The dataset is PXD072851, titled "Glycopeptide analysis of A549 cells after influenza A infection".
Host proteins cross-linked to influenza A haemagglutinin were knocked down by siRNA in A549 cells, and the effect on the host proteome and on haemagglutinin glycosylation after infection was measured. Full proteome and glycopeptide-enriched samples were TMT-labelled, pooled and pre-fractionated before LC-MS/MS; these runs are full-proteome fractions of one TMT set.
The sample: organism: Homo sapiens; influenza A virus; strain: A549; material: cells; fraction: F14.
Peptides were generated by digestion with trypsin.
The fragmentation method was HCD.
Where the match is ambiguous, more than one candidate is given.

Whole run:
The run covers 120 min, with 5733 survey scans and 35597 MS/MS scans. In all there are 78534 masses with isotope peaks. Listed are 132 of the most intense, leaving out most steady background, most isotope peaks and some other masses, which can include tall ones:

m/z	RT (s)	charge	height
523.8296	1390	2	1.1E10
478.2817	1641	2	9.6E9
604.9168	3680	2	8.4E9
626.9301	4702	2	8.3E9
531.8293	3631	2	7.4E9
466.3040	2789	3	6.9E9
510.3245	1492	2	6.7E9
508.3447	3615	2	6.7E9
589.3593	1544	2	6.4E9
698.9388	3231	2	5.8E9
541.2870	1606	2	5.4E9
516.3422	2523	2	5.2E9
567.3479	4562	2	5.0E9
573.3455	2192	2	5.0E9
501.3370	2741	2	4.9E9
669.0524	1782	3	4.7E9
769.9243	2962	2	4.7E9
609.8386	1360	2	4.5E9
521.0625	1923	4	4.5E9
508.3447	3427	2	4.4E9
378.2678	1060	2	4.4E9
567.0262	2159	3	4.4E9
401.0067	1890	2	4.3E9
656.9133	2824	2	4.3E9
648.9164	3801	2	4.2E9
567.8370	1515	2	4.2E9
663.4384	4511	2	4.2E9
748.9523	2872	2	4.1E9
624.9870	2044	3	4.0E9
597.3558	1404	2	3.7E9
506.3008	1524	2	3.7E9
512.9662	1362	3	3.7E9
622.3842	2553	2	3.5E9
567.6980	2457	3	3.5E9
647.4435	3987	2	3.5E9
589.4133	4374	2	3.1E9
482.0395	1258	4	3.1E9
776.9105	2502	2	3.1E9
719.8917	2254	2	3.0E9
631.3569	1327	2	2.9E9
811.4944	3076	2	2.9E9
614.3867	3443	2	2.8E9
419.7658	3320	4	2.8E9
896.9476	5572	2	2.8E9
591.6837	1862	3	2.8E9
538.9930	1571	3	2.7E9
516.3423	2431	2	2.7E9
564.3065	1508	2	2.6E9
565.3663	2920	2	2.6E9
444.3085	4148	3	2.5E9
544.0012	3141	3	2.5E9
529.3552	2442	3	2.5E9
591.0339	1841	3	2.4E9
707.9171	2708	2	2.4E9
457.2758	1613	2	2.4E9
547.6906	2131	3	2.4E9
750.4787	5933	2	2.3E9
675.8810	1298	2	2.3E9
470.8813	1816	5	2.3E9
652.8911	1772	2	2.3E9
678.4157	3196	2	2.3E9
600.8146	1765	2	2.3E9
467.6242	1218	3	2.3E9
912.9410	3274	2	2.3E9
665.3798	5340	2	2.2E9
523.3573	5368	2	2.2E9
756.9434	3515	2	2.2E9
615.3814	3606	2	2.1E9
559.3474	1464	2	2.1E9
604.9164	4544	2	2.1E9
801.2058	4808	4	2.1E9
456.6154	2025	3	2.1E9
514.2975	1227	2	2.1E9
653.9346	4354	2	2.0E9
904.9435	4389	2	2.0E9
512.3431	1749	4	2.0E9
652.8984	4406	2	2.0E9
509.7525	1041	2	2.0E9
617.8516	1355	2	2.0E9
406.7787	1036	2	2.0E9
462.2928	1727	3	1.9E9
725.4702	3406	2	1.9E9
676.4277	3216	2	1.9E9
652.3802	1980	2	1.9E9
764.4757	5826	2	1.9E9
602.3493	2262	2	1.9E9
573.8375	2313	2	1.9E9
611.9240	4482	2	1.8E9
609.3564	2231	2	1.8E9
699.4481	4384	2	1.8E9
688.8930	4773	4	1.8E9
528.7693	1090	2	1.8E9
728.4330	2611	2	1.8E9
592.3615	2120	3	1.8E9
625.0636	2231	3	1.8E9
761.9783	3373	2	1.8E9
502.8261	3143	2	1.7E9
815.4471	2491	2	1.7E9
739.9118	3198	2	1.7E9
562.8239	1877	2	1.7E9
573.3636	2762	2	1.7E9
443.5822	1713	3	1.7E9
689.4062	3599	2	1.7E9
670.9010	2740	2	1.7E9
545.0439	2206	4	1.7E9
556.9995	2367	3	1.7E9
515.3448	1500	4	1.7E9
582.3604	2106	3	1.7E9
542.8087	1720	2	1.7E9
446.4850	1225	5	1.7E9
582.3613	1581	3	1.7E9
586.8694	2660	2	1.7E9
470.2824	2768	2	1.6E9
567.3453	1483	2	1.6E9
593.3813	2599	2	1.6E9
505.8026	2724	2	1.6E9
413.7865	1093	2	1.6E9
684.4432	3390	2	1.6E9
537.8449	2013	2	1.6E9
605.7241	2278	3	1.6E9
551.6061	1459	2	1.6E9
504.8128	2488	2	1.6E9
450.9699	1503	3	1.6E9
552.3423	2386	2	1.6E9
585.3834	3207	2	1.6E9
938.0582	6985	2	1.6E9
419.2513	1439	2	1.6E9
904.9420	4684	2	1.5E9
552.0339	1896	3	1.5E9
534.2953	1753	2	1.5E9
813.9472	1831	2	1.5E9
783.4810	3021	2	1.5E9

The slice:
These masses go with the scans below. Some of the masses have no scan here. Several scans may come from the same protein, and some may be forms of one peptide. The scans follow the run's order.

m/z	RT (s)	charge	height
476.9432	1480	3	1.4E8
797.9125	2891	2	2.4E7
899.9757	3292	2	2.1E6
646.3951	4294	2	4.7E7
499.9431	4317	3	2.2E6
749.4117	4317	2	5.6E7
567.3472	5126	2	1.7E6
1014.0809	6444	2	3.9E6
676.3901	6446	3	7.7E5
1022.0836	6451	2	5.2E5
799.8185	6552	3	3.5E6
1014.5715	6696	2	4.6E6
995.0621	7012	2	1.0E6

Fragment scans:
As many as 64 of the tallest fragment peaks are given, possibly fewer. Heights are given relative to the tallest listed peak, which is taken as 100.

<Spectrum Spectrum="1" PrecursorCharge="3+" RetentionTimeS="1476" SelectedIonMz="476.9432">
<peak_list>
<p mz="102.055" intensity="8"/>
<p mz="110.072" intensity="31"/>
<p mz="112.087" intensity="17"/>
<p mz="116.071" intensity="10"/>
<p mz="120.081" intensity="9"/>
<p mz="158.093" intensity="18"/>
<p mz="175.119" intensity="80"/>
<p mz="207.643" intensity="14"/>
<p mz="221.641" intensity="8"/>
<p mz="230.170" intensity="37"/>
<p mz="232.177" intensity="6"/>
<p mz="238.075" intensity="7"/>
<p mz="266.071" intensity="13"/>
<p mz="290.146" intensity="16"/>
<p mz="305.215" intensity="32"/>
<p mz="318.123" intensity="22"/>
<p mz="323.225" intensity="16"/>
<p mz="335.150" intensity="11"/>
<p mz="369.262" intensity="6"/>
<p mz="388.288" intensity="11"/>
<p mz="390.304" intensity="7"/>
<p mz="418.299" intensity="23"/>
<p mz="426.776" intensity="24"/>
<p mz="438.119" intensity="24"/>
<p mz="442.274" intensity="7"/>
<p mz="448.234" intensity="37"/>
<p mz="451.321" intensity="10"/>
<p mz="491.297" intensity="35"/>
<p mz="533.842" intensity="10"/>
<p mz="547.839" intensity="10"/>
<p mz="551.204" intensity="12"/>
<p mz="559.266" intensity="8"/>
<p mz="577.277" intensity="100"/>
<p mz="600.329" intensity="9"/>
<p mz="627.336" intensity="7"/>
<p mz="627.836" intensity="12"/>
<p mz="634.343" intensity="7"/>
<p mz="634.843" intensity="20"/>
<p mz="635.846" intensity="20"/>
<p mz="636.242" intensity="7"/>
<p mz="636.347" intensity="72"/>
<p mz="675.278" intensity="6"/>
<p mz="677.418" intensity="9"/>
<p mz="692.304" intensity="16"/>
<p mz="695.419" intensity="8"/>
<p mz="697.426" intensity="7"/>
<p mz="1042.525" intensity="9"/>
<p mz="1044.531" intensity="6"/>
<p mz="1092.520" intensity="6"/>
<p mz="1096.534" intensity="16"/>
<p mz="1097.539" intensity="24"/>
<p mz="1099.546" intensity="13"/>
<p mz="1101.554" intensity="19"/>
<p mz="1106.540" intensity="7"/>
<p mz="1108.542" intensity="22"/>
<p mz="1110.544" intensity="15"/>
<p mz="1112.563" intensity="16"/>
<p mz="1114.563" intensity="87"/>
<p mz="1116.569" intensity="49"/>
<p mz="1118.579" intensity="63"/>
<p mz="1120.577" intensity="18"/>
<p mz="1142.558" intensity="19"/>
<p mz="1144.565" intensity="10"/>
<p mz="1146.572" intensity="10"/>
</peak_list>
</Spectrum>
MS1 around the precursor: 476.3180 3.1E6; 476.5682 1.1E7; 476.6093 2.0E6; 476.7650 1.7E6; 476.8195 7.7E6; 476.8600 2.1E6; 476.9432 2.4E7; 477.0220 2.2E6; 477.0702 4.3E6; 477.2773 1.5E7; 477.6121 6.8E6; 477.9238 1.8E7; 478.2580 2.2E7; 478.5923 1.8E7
Assigned peaks: no assignments
Assignment: unknown

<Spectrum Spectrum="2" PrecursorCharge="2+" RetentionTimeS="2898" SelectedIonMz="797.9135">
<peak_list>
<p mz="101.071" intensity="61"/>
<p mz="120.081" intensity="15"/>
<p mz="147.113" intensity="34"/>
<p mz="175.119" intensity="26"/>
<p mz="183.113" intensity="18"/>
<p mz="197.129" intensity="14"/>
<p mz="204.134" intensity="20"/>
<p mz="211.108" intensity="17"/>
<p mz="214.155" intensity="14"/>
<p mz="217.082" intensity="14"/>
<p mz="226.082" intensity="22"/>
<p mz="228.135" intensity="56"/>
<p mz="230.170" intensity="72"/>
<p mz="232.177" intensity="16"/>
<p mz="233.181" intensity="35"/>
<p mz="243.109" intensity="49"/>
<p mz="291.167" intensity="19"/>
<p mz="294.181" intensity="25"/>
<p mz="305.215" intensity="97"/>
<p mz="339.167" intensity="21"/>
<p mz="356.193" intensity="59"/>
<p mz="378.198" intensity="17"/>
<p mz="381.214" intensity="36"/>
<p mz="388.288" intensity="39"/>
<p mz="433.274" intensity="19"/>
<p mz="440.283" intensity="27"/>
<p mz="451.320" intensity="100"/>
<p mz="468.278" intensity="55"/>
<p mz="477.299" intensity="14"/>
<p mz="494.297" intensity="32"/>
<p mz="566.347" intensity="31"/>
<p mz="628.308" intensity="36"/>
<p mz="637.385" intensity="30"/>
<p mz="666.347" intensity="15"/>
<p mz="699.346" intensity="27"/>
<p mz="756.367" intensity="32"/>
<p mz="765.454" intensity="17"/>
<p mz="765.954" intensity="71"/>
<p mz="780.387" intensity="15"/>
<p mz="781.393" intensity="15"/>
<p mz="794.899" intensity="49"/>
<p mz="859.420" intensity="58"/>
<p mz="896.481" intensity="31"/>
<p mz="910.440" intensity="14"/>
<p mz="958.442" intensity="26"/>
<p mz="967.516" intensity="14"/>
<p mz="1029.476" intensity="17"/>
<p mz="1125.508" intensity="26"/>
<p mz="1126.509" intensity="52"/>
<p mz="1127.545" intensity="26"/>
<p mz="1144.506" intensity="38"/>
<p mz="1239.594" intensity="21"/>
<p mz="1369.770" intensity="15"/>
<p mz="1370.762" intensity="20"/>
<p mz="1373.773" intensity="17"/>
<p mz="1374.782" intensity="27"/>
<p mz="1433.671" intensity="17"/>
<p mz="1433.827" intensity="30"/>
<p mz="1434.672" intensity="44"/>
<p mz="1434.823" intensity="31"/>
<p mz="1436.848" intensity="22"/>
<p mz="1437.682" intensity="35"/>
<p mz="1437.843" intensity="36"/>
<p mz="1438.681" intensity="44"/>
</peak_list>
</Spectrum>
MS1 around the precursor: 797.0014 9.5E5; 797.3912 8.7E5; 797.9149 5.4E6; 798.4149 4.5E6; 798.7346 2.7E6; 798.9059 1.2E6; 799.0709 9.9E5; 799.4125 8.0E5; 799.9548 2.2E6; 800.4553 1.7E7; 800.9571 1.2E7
Assigned peaks: 305.215 = cleaved tag; 440.283 = a1; 451.320 = y1; 468.278 = b1; 566.347 = y2; 628.308 = b2; 637.385 = y3; 699.346 = b3; 756.367 = b4; 896.481 = y5; 958.442 = b5; 967.516 = y6; 1029.476 = b6; 1127.545 = y7; 1144.506 = b7
Assignment: (tmtpro)-YC(cam)AGW(ox)ADK(tmtpro) [90%]
Source protein: Aldehyde dehydrogenase 1A1 (ALDH1A1, P00352)

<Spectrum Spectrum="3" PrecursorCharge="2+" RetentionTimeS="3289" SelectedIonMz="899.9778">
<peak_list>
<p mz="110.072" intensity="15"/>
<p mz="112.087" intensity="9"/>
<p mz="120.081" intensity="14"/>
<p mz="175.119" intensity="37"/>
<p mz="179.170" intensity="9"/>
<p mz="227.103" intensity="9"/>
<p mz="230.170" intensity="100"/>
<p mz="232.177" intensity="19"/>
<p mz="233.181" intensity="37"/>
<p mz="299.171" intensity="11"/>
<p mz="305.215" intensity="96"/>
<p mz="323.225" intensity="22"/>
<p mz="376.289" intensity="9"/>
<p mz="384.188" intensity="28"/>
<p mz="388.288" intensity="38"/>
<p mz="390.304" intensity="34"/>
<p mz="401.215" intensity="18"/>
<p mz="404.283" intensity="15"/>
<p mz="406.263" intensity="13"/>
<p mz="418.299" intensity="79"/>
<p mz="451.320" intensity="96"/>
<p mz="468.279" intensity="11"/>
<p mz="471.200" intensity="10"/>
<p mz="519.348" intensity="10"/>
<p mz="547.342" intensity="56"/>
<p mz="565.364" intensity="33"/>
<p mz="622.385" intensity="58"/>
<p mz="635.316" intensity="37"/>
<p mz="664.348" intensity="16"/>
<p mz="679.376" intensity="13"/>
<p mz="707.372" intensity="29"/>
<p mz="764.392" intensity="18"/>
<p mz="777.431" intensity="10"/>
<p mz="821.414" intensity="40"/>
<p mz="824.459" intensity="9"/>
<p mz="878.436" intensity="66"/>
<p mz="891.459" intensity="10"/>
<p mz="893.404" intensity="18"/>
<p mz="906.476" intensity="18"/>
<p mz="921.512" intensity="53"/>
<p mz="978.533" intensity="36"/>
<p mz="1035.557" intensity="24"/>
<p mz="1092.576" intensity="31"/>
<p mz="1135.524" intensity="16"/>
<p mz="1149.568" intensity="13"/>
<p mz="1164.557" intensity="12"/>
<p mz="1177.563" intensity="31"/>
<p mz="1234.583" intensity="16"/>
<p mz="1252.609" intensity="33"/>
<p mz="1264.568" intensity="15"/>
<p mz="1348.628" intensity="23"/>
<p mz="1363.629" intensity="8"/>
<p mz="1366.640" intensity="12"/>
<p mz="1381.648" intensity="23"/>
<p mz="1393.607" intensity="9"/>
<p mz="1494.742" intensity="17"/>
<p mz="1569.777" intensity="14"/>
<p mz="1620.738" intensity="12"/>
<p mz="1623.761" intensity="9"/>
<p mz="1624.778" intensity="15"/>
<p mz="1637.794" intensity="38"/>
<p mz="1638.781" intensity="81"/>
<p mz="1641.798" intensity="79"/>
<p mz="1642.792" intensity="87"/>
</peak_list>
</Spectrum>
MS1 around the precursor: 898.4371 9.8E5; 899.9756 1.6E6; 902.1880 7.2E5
Assigned peaks: 305.215 = cleaved tag; 390.304 = a1; 418.299 = b1; 451.320 = y1; 471.200 = internal-PW(ox)GN; 519.348 = a2; 547.342 = b2; 565.364 = y2; 622.385 = y3; 679.376 = a3; 707.372 = b3; 764.392 = b4; 821.414 = b5; 824.459 = y4; 878.436 = b6; 891.459 = precursor-17^2; 921.512 = y5; 978.533 = y6; 1035.557 = y7; 1092.576 = y8; 1149.568 = a8; 1177.563 = b8; 1234.583 = b9; 1252.609 = y9; 1348.628 = b10; 1363.629 = y10-18; 1381.648 = y10
Assignment: (tmtpro)-LEC(cam)GGGPW(ox)GNK(tmtpro) [90%]
Source protein: Aldehyde dehydrogenase 1A1 (ALDH1A1, P00352)

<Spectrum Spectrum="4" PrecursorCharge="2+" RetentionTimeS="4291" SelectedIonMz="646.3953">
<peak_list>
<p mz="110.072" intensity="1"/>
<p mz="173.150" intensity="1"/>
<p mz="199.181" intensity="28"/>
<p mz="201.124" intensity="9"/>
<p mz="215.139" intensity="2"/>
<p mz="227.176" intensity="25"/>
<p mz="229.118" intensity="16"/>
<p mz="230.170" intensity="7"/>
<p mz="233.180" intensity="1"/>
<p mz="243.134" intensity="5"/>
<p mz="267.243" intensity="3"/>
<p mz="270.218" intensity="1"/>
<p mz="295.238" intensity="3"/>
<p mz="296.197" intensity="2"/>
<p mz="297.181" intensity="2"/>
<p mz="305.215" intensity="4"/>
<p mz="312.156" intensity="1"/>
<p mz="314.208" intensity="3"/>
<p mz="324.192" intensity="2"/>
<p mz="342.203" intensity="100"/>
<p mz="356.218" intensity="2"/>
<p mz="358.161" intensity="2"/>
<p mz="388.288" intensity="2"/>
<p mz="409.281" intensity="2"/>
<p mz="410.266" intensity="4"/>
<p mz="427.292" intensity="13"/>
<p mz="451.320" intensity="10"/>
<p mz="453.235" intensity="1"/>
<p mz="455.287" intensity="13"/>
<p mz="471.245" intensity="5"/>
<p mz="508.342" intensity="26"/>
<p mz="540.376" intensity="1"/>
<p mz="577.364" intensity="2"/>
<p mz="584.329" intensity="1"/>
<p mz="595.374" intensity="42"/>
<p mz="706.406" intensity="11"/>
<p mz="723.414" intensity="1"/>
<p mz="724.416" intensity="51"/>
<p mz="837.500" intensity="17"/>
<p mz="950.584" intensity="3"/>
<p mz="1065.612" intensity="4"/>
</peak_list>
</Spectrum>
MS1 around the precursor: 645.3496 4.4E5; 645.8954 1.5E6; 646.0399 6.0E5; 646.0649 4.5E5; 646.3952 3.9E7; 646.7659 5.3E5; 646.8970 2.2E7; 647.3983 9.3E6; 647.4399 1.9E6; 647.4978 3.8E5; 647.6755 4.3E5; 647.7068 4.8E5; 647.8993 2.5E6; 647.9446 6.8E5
Assigned peaks: 199.181 = a2; 201.124 = internal-LD-28; 215.139 = internal-IE-28; 227.176 = b2; 229.118 = internal-LD; 243.134 = internal-IE; 305.215 = cleaved tag; 314.208 = a3; 324.192 = b3-18; 342.203 = b3; 356.218 = internal-LIE; 427.292 = a4; 451.320 = y1; 455.287 = b4; 471.245 = internal-DLIE; 508.342 = y2; 577.364 = y3-18; 595.374 = y3; 706.406 = y4-18; 724.416 = y4; 837.500 = y5; 950.584 = y6; 1065.612 = y7
Assignment: ILDLIESGK(tmtpro) [99%]
Source protein: Aldehyde dehydrogenase 1A1 (ALDH1A1, P00352)

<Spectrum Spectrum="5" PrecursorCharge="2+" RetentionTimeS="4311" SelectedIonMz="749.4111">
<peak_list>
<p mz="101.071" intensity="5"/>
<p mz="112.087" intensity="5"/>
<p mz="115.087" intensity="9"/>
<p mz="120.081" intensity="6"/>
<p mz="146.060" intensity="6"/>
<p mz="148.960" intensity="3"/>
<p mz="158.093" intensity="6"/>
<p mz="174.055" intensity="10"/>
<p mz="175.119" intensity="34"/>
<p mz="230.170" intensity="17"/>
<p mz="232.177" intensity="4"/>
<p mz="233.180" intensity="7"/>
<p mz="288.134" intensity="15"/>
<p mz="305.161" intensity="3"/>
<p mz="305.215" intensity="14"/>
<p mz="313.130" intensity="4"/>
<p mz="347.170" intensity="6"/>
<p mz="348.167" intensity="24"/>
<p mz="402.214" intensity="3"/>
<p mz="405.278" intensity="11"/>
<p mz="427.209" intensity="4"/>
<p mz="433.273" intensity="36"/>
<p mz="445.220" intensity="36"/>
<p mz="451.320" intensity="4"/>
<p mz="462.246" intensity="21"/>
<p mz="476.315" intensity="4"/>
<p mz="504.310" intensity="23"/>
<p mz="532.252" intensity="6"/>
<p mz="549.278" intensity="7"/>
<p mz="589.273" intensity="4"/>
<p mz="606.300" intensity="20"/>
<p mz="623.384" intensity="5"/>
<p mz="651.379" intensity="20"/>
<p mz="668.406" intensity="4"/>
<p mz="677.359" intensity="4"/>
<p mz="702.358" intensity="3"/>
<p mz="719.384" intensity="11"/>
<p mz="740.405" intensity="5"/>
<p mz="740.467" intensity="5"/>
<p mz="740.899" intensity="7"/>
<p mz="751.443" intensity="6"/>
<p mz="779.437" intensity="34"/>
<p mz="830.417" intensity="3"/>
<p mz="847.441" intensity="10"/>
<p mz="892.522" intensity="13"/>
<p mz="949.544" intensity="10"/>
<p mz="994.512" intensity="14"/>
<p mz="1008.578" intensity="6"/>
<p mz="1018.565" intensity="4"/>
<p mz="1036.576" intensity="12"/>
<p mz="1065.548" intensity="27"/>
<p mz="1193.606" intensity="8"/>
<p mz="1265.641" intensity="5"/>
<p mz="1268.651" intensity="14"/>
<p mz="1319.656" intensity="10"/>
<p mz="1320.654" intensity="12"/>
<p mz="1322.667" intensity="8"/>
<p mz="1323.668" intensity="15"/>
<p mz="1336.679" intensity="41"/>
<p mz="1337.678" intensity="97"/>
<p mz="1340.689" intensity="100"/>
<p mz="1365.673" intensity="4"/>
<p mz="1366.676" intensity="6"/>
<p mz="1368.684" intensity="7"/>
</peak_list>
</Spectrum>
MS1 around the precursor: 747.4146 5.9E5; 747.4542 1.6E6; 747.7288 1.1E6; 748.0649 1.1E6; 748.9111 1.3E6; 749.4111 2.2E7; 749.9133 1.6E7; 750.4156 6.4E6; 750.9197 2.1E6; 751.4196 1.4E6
Assigned peaks: 101.071 = Imm-Q; 112.087 = Imm-R-17; 120.081 = Imm-F; 158.093 = y1-17; 175.119 = y1; 288.134 = internal-PW(kyn); 305.215 = cleaved tag; 347.170 = internal-AFQ; 348.167 = y2-17; 405.278 = a1; 433.273 = b1; 445.220 = y3-17; 462.246 = y3; 476.315 = a2; 504.310 = b2; 532.252 = y4-17; 549.278 = y4; 589.273 = y5-17; 606.300 = y5; 623.384 = a3; 651.379 = b3; 702.358 = y6-17; 719.384 = y6; 740.405 = precursor-18^2; 740.899 = precursor-17^2; 751.443 = a4; 779.437 = b4; 830.417 = y7-17; 847.441 = y7; 892.522 = b5; 949.544 = b6; 994.512 = y8; 1008.578 = a7; 1018.565 = b7-18; 1036.576 = b7; 1065.548 = y9
Assignment: (tmtpro)-QAFQIGSPW(kyn)R [90%]
Source protein: Aldehyde dehydrogenase 1A1 (ALDH1A1, P00352)

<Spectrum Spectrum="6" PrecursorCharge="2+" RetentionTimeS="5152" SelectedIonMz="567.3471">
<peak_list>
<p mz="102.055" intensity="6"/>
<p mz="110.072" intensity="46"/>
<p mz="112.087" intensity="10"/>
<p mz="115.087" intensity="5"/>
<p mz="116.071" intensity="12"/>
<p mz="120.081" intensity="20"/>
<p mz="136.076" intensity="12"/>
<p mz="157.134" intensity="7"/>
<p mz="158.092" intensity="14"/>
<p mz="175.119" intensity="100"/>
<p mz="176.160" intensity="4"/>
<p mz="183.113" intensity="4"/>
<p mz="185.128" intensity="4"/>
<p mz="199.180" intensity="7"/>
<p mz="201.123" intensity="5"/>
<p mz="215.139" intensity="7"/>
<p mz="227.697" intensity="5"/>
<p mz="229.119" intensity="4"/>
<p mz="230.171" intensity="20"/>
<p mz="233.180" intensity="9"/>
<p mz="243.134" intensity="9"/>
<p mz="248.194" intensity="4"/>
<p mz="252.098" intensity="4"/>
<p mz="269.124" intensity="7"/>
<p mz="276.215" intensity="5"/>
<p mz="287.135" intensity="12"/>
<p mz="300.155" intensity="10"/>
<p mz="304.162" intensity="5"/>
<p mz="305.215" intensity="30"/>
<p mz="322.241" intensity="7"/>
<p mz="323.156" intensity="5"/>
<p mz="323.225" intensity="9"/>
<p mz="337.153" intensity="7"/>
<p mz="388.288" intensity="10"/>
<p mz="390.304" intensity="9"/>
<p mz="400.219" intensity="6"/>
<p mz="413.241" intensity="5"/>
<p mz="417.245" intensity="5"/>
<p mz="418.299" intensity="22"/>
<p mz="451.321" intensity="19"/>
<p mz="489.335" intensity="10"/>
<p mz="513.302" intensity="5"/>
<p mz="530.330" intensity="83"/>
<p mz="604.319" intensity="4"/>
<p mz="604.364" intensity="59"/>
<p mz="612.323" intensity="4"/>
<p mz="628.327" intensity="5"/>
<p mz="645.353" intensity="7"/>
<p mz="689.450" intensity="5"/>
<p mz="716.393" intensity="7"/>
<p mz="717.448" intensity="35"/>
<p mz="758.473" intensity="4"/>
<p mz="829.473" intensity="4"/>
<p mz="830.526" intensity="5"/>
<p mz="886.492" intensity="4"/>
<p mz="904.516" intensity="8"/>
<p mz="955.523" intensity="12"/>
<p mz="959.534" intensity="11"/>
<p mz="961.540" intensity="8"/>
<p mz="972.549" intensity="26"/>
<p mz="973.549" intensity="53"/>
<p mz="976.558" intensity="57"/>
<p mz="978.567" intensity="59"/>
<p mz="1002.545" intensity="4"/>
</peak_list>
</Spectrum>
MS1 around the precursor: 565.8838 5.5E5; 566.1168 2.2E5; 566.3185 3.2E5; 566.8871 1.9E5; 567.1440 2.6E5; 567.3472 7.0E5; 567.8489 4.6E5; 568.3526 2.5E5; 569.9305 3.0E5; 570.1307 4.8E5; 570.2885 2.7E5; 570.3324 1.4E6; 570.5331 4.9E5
Assigned peaks: 102.055 = Imm-E; 112.087 = Imm-R-17; 158.092 = y1-17; 175.119 = y1; 201.123 = internal-DL-28; 215.139 = internal-IE-28; 229.119 = internal-DL; 243.134 = internal-IE; 287.135 = y2-17; 300.155 = internal-ADL; 304.162 = y2; 305.215 = cleaved tag; 390.304 = a1; 400.219 = y3-17; 413.241 = internal-ADLI; 417.245 = y3; 418.299 = b1; 489.335 = b2; 513.302 = y4-17; 530.330 = y4; 604.364 = b3; 628.327 = y5-17; 645.353 = y5; 689.450 = a4; 716.393 = y6; 717.448 = b4; 830.526 = b5
Assignment: (tmtpro)-LADLIER [99%]
Source protein: Aldehyde dehydrogenase 1A1 (ALDH1A1, P00352) (or a close relative)

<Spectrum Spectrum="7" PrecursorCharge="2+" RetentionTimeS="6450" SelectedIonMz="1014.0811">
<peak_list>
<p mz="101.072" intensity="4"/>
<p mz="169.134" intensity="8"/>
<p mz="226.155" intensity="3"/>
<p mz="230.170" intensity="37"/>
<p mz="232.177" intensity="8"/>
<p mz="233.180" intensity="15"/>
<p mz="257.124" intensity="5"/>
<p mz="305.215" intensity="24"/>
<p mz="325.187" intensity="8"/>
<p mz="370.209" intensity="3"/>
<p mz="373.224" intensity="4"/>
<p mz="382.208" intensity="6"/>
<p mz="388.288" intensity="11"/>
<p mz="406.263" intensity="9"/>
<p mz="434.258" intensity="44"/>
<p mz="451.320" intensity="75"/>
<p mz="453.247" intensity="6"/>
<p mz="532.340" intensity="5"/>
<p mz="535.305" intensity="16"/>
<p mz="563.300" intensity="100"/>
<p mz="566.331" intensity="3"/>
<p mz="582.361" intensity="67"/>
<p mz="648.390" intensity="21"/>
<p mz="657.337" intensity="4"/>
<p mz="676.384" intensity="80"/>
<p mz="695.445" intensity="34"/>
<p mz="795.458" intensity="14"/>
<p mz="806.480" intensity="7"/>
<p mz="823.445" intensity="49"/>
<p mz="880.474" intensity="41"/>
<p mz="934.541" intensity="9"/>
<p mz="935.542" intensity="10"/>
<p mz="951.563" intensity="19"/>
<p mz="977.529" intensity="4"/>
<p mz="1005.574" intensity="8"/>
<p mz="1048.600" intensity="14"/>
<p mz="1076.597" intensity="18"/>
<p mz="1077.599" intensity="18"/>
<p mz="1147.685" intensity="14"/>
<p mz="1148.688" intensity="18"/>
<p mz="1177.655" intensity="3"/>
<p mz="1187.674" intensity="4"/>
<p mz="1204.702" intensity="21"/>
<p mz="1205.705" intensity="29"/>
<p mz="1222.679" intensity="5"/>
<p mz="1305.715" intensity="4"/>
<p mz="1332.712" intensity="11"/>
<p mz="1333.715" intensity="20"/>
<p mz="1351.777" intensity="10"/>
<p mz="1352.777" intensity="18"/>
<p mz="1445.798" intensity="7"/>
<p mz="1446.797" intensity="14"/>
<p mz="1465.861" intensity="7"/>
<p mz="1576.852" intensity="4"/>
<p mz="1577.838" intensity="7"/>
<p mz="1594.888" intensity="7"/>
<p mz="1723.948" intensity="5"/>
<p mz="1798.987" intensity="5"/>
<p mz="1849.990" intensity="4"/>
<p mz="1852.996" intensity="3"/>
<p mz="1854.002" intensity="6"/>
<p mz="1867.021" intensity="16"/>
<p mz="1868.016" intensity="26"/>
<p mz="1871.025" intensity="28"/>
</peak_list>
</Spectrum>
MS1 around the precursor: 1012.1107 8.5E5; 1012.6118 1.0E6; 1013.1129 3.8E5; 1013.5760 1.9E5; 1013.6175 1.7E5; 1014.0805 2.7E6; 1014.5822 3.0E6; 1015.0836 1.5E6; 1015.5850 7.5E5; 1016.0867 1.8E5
Assigned peaks: 101.072 = Imm-Q; 257.124 = internal-QQ; 305.215 = cleaved tag; 325.187 = internal-PVQ; 370.209 = internal-QQI; 382.208 = internal-GPVQ; 406.263 = a1; 434.258 = b1; 451.320 = y1; 453.247 = internal-PVQQ; 535.305 = a2; 563.300 = b2; 566.331 = internal-PVQQI; 582.361 = y2; 648.390 = a3; 676.384 = b3; 695.445 = y3; 795.458 = a4; 806.480 = y4-17; 823.445 = b4; 880.474 = b5; 934.541 = y5-17; 935.542 = y5-17 13C; 951.563 = y5; 977.529 = b6; 1005.574 = precursor-17^2; 1048.600 = a7; 1076.597 = b7; 1077.599 = b7 13C; 1147.685 = y7; 1148.688 = y7 13C; 1187.674 = y8-17; 1204.702 = y8; 1205.705 = y8 13C; 1332.712 = b9; 1351.777 = y9; 1445.798 = b10
Assignment: (tmtpro)-EEIFGPVQQIMK(tmtpro) [99%]
Source protein: Aldehyde dehydrogenase 1A1 (ALDH1A1, P00352)

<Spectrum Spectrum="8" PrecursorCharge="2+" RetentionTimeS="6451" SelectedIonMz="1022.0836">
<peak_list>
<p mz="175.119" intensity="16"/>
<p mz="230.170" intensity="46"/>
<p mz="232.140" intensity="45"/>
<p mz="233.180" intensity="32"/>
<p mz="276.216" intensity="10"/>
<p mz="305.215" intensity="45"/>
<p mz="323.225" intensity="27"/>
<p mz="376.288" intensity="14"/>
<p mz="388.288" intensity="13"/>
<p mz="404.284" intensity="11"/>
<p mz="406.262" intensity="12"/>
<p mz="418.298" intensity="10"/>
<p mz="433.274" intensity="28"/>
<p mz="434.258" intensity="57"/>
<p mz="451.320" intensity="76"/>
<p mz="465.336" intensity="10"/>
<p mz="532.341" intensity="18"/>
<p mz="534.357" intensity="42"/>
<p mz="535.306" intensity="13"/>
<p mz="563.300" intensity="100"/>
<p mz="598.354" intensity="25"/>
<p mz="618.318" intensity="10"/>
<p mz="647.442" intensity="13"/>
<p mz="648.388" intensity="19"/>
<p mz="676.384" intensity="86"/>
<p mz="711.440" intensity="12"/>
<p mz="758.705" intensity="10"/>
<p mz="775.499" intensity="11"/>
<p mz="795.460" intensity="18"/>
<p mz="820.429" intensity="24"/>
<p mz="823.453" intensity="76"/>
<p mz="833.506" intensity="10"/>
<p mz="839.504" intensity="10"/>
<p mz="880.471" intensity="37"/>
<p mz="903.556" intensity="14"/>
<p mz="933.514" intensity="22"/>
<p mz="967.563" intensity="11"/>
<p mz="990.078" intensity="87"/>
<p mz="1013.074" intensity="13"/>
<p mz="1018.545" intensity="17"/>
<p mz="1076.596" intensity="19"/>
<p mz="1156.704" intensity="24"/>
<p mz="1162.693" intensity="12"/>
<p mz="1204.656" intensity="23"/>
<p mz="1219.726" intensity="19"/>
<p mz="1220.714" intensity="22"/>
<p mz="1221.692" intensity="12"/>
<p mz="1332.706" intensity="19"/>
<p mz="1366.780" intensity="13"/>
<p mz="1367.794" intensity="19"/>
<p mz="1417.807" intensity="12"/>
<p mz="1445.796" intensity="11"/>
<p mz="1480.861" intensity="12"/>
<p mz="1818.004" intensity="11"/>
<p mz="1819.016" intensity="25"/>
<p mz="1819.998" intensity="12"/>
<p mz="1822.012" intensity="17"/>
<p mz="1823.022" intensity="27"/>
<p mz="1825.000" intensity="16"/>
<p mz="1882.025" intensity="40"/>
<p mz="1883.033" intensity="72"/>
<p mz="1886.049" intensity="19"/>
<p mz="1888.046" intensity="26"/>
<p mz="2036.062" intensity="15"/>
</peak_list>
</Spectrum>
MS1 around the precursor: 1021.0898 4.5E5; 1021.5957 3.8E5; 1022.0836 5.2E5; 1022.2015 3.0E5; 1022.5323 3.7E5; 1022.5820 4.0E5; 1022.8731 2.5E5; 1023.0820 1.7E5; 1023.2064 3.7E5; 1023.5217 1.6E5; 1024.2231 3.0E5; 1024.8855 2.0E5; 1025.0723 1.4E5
Compared with scan 7, the neutral mass is about 16.01 Da heavier. Shared peaks include scan 7's b2, b3, b4, b5, b7, b9, b10 and y1. Moved by the same mass: scan 7's y2 to 598.354, y3 to 711.440, y5 to 967.563.
Assigned peaks: 305.215 = cleaved tag; 406.262 = a1; 434.258 = b1; 451.320 = y1; 534.357 = y2-64; 535.306 = a2; 563.300 = b2; 598.354 = y2; 647.442 = y3-64; 648.388 = a3; 676.384 = b3; 711.440 = y3; 775.499 = y4-64; 795.460 = a4; 823.453 = b4; 839.504 = y4; 880.471 = b5; 903.556 = y5-64; 967.563 = y5; 990.078 = precursor-64^2; 1013.074 = precursor-18^2; 1076.596 = b7; 1156.704 = y8-64; 1204.656 = b8; 1332.706 = b9; 1417.807 = a10; 1445.796 = b10; 1480.861 = y10
Assignment: (tmtpro)-EEIFGPVQQIM(ox)K(tmtpro) [90%]
Source protein: Aldehyde dehydrogenase 1A1 (ALDH1A1, P00352)

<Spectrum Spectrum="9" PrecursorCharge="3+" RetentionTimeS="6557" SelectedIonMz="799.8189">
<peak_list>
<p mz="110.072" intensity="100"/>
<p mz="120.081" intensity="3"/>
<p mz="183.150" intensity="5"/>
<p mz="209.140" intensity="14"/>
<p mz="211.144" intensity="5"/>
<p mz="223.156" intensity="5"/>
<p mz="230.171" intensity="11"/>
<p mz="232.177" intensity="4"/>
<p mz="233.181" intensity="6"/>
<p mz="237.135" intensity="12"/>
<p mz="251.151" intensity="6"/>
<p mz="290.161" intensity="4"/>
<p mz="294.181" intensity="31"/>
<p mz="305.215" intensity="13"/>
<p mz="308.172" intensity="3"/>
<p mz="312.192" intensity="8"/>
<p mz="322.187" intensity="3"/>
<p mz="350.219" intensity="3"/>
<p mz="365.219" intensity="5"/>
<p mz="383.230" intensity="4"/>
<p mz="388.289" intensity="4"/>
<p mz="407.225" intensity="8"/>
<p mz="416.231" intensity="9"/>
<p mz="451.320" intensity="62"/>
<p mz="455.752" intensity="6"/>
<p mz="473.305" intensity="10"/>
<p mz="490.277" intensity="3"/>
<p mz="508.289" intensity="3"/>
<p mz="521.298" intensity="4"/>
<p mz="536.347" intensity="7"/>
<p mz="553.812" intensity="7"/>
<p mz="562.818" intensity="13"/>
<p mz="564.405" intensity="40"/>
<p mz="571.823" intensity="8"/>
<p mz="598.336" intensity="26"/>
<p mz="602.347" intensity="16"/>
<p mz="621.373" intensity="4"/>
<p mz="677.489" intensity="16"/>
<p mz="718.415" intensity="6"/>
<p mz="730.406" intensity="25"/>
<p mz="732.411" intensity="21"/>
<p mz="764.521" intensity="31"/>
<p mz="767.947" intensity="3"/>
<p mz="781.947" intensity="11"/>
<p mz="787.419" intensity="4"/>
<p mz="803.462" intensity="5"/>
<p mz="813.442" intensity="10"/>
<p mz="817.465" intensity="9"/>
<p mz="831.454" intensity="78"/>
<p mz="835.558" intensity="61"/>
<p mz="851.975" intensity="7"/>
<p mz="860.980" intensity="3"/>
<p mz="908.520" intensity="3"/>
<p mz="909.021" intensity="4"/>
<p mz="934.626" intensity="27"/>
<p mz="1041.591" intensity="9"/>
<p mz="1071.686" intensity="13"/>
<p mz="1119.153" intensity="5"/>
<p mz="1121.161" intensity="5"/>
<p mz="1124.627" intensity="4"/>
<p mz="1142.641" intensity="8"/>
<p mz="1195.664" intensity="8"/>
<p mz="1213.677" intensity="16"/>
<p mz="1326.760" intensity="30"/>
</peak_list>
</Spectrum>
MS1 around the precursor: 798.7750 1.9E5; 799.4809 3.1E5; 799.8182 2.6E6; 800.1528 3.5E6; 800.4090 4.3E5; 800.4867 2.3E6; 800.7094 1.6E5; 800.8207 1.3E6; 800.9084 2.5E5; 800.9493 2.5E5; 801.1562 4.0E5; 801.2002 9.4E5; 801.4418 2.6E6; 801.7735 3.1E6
Assigned peaks: 110.072 = Imm-H; 183.150 = internal-PL-28; 209.140 = internal-HV-28; 211.144 = internal-PL; 223.156 = internal-LH-28; 237.135 = internal-HV; 251.151 = internal-LH; 294.181 = internal-TPL-18; 305.215 = cleaved tag; 308.172 = internal-HVA; 312.192 = internal-TPL; 322.187 = internal-ALH; 350.219 = internal-LHV; 383.230 = internal-PLTA; 451.320 = y1; 473.305 = b2; 536.347 = y7^2; 564.405 = y2; 602.347 = b3; 677.489 = y3; 730.406 = b4; 732.411 = b11^2; 764.521 = y4; 781.947 = b12^2; 803.462 = a5; 813.442 = b5-18; 817.465 = b13^2; 831.454 = b5; 835.558 = y5; 851.975 = b14-18^2; 860.980 = b14^2; 908.520 = b15-18^2; 909.021 = b15-18^2 13C; 934.626 = y6; 1041.591 = b7; 1071.686 = y7; 1124.627 = b8-18; 1142.641 = b8; 1195.664 = b9-18; 1213.677 = b9; 1326.760 = b10
Assignment: (tmtpro)-PAEQTPLTALHVASLIK(tmtpro) [99%]
Source protein: Aldehyde dehydrogenase 1A1 (ALDH1A1, P00352)

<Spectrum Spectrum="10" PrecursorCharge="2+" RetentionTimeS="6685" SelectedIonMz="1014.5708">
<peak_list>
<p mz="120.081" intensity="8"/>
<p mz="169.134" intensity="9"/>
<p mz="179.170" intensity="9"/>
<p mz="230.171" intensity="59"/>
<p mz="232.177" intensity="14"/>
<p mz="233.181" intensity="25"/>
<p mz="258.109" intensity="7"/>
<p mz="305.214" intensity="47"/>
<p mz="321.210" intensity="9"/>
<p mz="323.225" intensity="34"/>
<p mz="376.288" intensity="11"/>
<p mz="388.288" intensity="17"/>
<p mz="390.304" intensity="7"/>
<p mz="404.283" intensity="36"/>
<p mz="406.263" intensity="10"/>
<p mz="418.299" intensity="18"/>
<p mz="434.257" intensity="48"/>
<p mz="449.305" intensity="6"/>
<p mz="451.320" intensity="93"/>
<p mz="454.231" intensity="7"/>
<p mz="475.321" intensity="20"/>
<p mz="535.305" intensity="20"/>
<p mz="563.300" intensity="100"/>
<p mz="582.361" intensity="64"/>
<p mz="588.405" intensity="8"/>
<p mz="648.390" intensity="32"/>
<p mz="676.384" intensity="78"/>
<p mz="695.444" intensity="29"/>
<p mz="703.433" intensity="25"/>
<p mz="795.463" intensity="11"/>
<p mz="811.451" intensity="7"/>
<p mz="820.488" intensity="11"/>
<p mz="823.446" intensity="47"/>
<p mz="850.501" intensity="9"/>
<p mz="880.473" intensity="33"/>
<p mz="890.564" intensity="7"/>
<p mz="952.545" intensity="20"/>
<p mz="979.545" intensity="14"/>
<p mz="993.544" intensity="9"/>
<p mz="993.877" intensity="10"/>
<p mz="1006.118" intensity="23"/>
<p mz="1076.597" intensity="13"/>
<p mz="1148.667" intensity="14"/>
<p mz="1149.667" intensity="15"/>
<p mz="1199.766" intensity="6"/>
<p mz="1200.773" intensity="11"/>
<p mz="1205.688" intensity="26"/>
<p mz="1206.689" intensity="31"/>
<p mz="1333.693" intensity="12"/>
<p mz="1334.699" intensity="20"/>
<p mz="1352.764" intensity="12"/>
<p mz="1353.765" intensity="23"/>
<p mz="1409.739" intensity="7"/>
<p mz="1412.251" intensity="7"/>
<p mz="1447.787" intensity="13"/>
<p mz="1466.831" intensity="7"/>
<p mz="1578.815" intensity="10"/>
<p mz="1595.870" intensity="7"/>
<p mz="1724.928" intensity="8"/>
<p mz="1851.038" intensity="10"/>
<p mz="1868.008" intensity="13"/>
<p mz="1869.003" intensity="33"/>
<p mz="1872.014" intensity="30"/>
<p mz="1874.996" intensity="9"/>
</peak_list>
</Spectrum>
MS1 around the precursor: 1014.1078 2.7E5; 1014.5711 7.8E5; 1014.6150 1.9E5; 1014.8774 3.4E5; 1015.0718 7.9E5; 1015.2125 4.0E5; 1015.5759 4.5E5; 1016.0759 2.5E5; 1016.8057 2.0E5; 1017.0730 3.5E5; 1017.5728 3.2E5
Compared with scan 7, this peptide measures about 0.98 Da heavier. Shared peaks include scan 7's b2, b3, b4, b5, b7, y1, y2 and y3. Shifted by that mass: that scan's b9 to 1333.693, y5 to 952.545, y7 to 1148.667, y8 to 1205.688, y9 to 1352.764.
Assigned peaks: 120.081 = Imm-F; 258.109 = internal-QQ(deam); 305.214 = cleaved tag; 406.263 = a1; 434.257 = b1; 451.320 = y1; 454.231 = internal-PVQQ(deam); 535.305 = a2; 563.300 = b2; 582.361 = y2; 648.390 = a3; 676.384 = b3; 695.444 = y3; 795.463 = a4; 823.446 = b4; 880.473 = b5; 952.545 = y5; 1076.597 = b7; 1148.667 = y7; 1149.667 = y7 13C; 1205.688 = y8; 1206.689 = y8 13C; 1333.693 = b9; 1334.699 = b9 13C; 1352.764 = y9
Assignment: (tmtpro)-EEIFGPVQQ(deam)IMK(tmtpro) [60%]; or (tmtpro)-EEIFGPVQ(deam)QIMK(tmtpro) [35%]
Positional isomers that this scan does not fully resolve.
Source protein: Aldehyde dehydrogenase 1A1 (ALDH1A1, P00352)

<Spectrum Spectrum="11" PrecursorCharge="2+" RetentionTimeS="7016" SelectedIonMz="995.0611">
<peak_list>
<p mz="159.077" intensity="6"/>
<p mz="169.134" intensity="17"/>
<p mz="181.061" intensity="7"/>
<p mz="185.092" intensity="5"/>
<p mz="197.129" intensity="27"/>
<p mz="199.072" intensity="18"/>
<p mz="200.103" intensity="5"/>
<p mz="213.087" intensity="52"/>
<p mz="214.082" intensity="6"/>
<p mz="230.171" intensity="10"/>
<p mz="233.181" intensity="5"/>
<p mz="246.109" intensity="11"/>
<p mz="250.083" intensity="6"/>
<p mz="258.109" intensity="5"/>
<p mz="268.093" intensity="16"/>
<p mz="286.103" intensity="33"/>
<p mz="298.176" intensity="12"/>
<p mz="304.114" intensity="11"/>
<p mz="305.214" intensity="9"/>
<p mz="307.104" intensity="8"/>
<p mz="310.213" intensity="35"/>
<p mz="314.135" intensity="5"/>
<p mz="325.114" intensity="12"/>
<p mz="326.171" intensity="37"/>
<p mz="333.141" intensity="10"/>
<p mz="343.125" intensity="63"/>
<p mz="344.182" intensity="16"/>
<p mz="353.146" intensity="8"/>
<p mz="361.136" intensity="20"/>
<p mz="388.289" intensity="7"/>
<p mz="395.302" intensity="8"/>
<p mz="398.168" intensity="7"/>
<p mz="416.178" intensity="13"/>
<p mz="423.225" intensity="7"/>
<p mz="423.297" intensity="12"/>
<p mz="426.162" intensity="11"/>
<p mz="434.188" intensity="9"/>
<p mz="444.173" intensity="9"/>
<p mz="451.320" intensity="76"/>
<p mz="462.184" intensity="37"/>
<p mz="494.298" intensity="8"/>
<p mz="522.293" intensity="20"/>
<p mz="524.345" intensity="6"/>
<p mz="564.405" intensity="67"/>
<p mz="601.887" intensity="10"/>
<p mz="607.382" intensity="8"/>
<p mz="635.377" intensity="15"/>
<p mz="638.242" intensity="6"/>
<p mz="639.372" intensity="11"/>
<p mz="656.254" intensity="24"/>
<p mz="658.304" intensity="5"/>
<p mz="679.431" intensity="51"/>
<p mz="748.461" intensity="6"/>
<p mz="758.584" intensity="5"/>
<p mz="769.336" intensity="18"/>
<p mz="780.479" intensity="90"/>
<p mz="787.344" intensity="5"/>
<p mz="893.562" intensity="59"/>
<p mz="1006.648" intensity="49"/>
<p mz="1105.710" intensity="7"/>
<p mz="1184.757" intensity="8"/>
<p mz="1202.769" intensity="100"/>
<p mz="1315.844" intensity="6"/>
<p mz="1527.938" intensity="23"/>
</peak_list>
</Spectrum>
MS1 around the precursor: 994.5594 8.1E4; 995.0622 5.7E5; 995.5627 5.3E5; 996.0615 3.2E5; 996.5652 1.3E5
Assigned peaks: 159.077 = internal-GT; 169.134 = internal-PV-28; 185.092 = internal-PD-28; 197.129 = internal-PV; 199.072 = b2-18; 213.087 = internal-PD; 246.109 = internal-SGT; 286.103 = b3-18; 304.114 = b3; 305.214 = cleaved tag; 310.213 = internal-LPV; 314.135 = internal-TPD; 326.171 = internal-PDL; 333.141 = a4; 343.125 = b4-18; 361.136 = b4; 423.225 = internal-PDLP; 423.297 = internal-LPVL; 434.188 = a5; 444.173 = b5-18; 451.320 = y1; 462.184 = b5; 522.293 = internal-PDLPV; 524.345 = internal-PVLLT; 564.405 = y2; 601.887 = y8^2; 635.377 = internal-PDLPVL; 639.372 = internal-PVLLTD; 656.254 = b7-18; 679.431 = y3; 769.336 = b8-18; 780.479 = y4; 787.344 = b8; 893.562 = y5; 1006.648 = y6; 1105.710 = y7; 1184.757 = y8-18; 1202.769 = y8; 1315.844 = y9; 1527.938 = y11
Assignment: (ac)-SSSGTPDLPVLLTDLK(tmtpro) [99%]
Source protein: Aldehyde dehydrogenase 1A1 (ALDH1A1, P00352)

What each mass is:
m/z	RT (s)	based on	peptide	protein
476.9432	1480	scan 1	no label	-
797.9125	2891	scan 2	(tmtpro)-YC(cam)AGW(ox)ADK(tmtpro)	ALDH1A1
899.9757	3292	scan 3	(tmtpro)-LEC(cam)GGGPW(ox)GNK(tmtpro)	ALDH1A1
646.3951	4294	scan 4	ILDLIESGK(tmtpro)	ALDH1A1
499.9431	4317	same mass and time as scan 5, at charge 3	(tmtpro)-QAFQIGSPW(kyn)R	ALDH1A1
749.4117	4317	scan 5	(tmtpro)-QAFQIGSPW(kyn)R	ALDH1A1
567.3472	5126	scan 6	(tmtpro)-LADLIER	ALDH1A1 (or a close relative)
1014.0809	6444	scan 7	(tmtpro)-EEIFGPVQQIMK(tmtpro)	ALDH1A1
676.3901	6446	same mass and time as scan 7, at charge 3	(tmtpro)-EEIFGPVQQIMK(tmtpro)	ALDH1A1
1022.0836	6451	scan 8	(tmtpro)-EEIFGPVQQIM(ox)K(tmtpro)	ALDH1A1
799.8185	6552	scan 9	(tmtpro)-PAEQTPLTALHVASLIK(tmtpro)	ALDH1A1
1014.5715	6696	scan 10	(tmtpro)-EEIFGPVQQ(deam)IMK(tmtpro) (site uncertain)	ALDH1A1
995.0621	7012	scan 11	(ac)-SSSGTPDLPVLLTDLK(tmtpro)	ALDH1A1

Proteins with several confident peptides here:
- Scans 2, 3, 4, 5, 6, 7, 8, 9, 10 and 11: 8 peptides of Aldehyde dehydrogenase 1A1 (ALDH1A1, P00352). These scans cover residues 2-17, 69-78, 92-98, 132-139, 194-210, 354-362, 368-378 and 399-410 of its 501 residues. 1 of the peptides could also come from a close relative.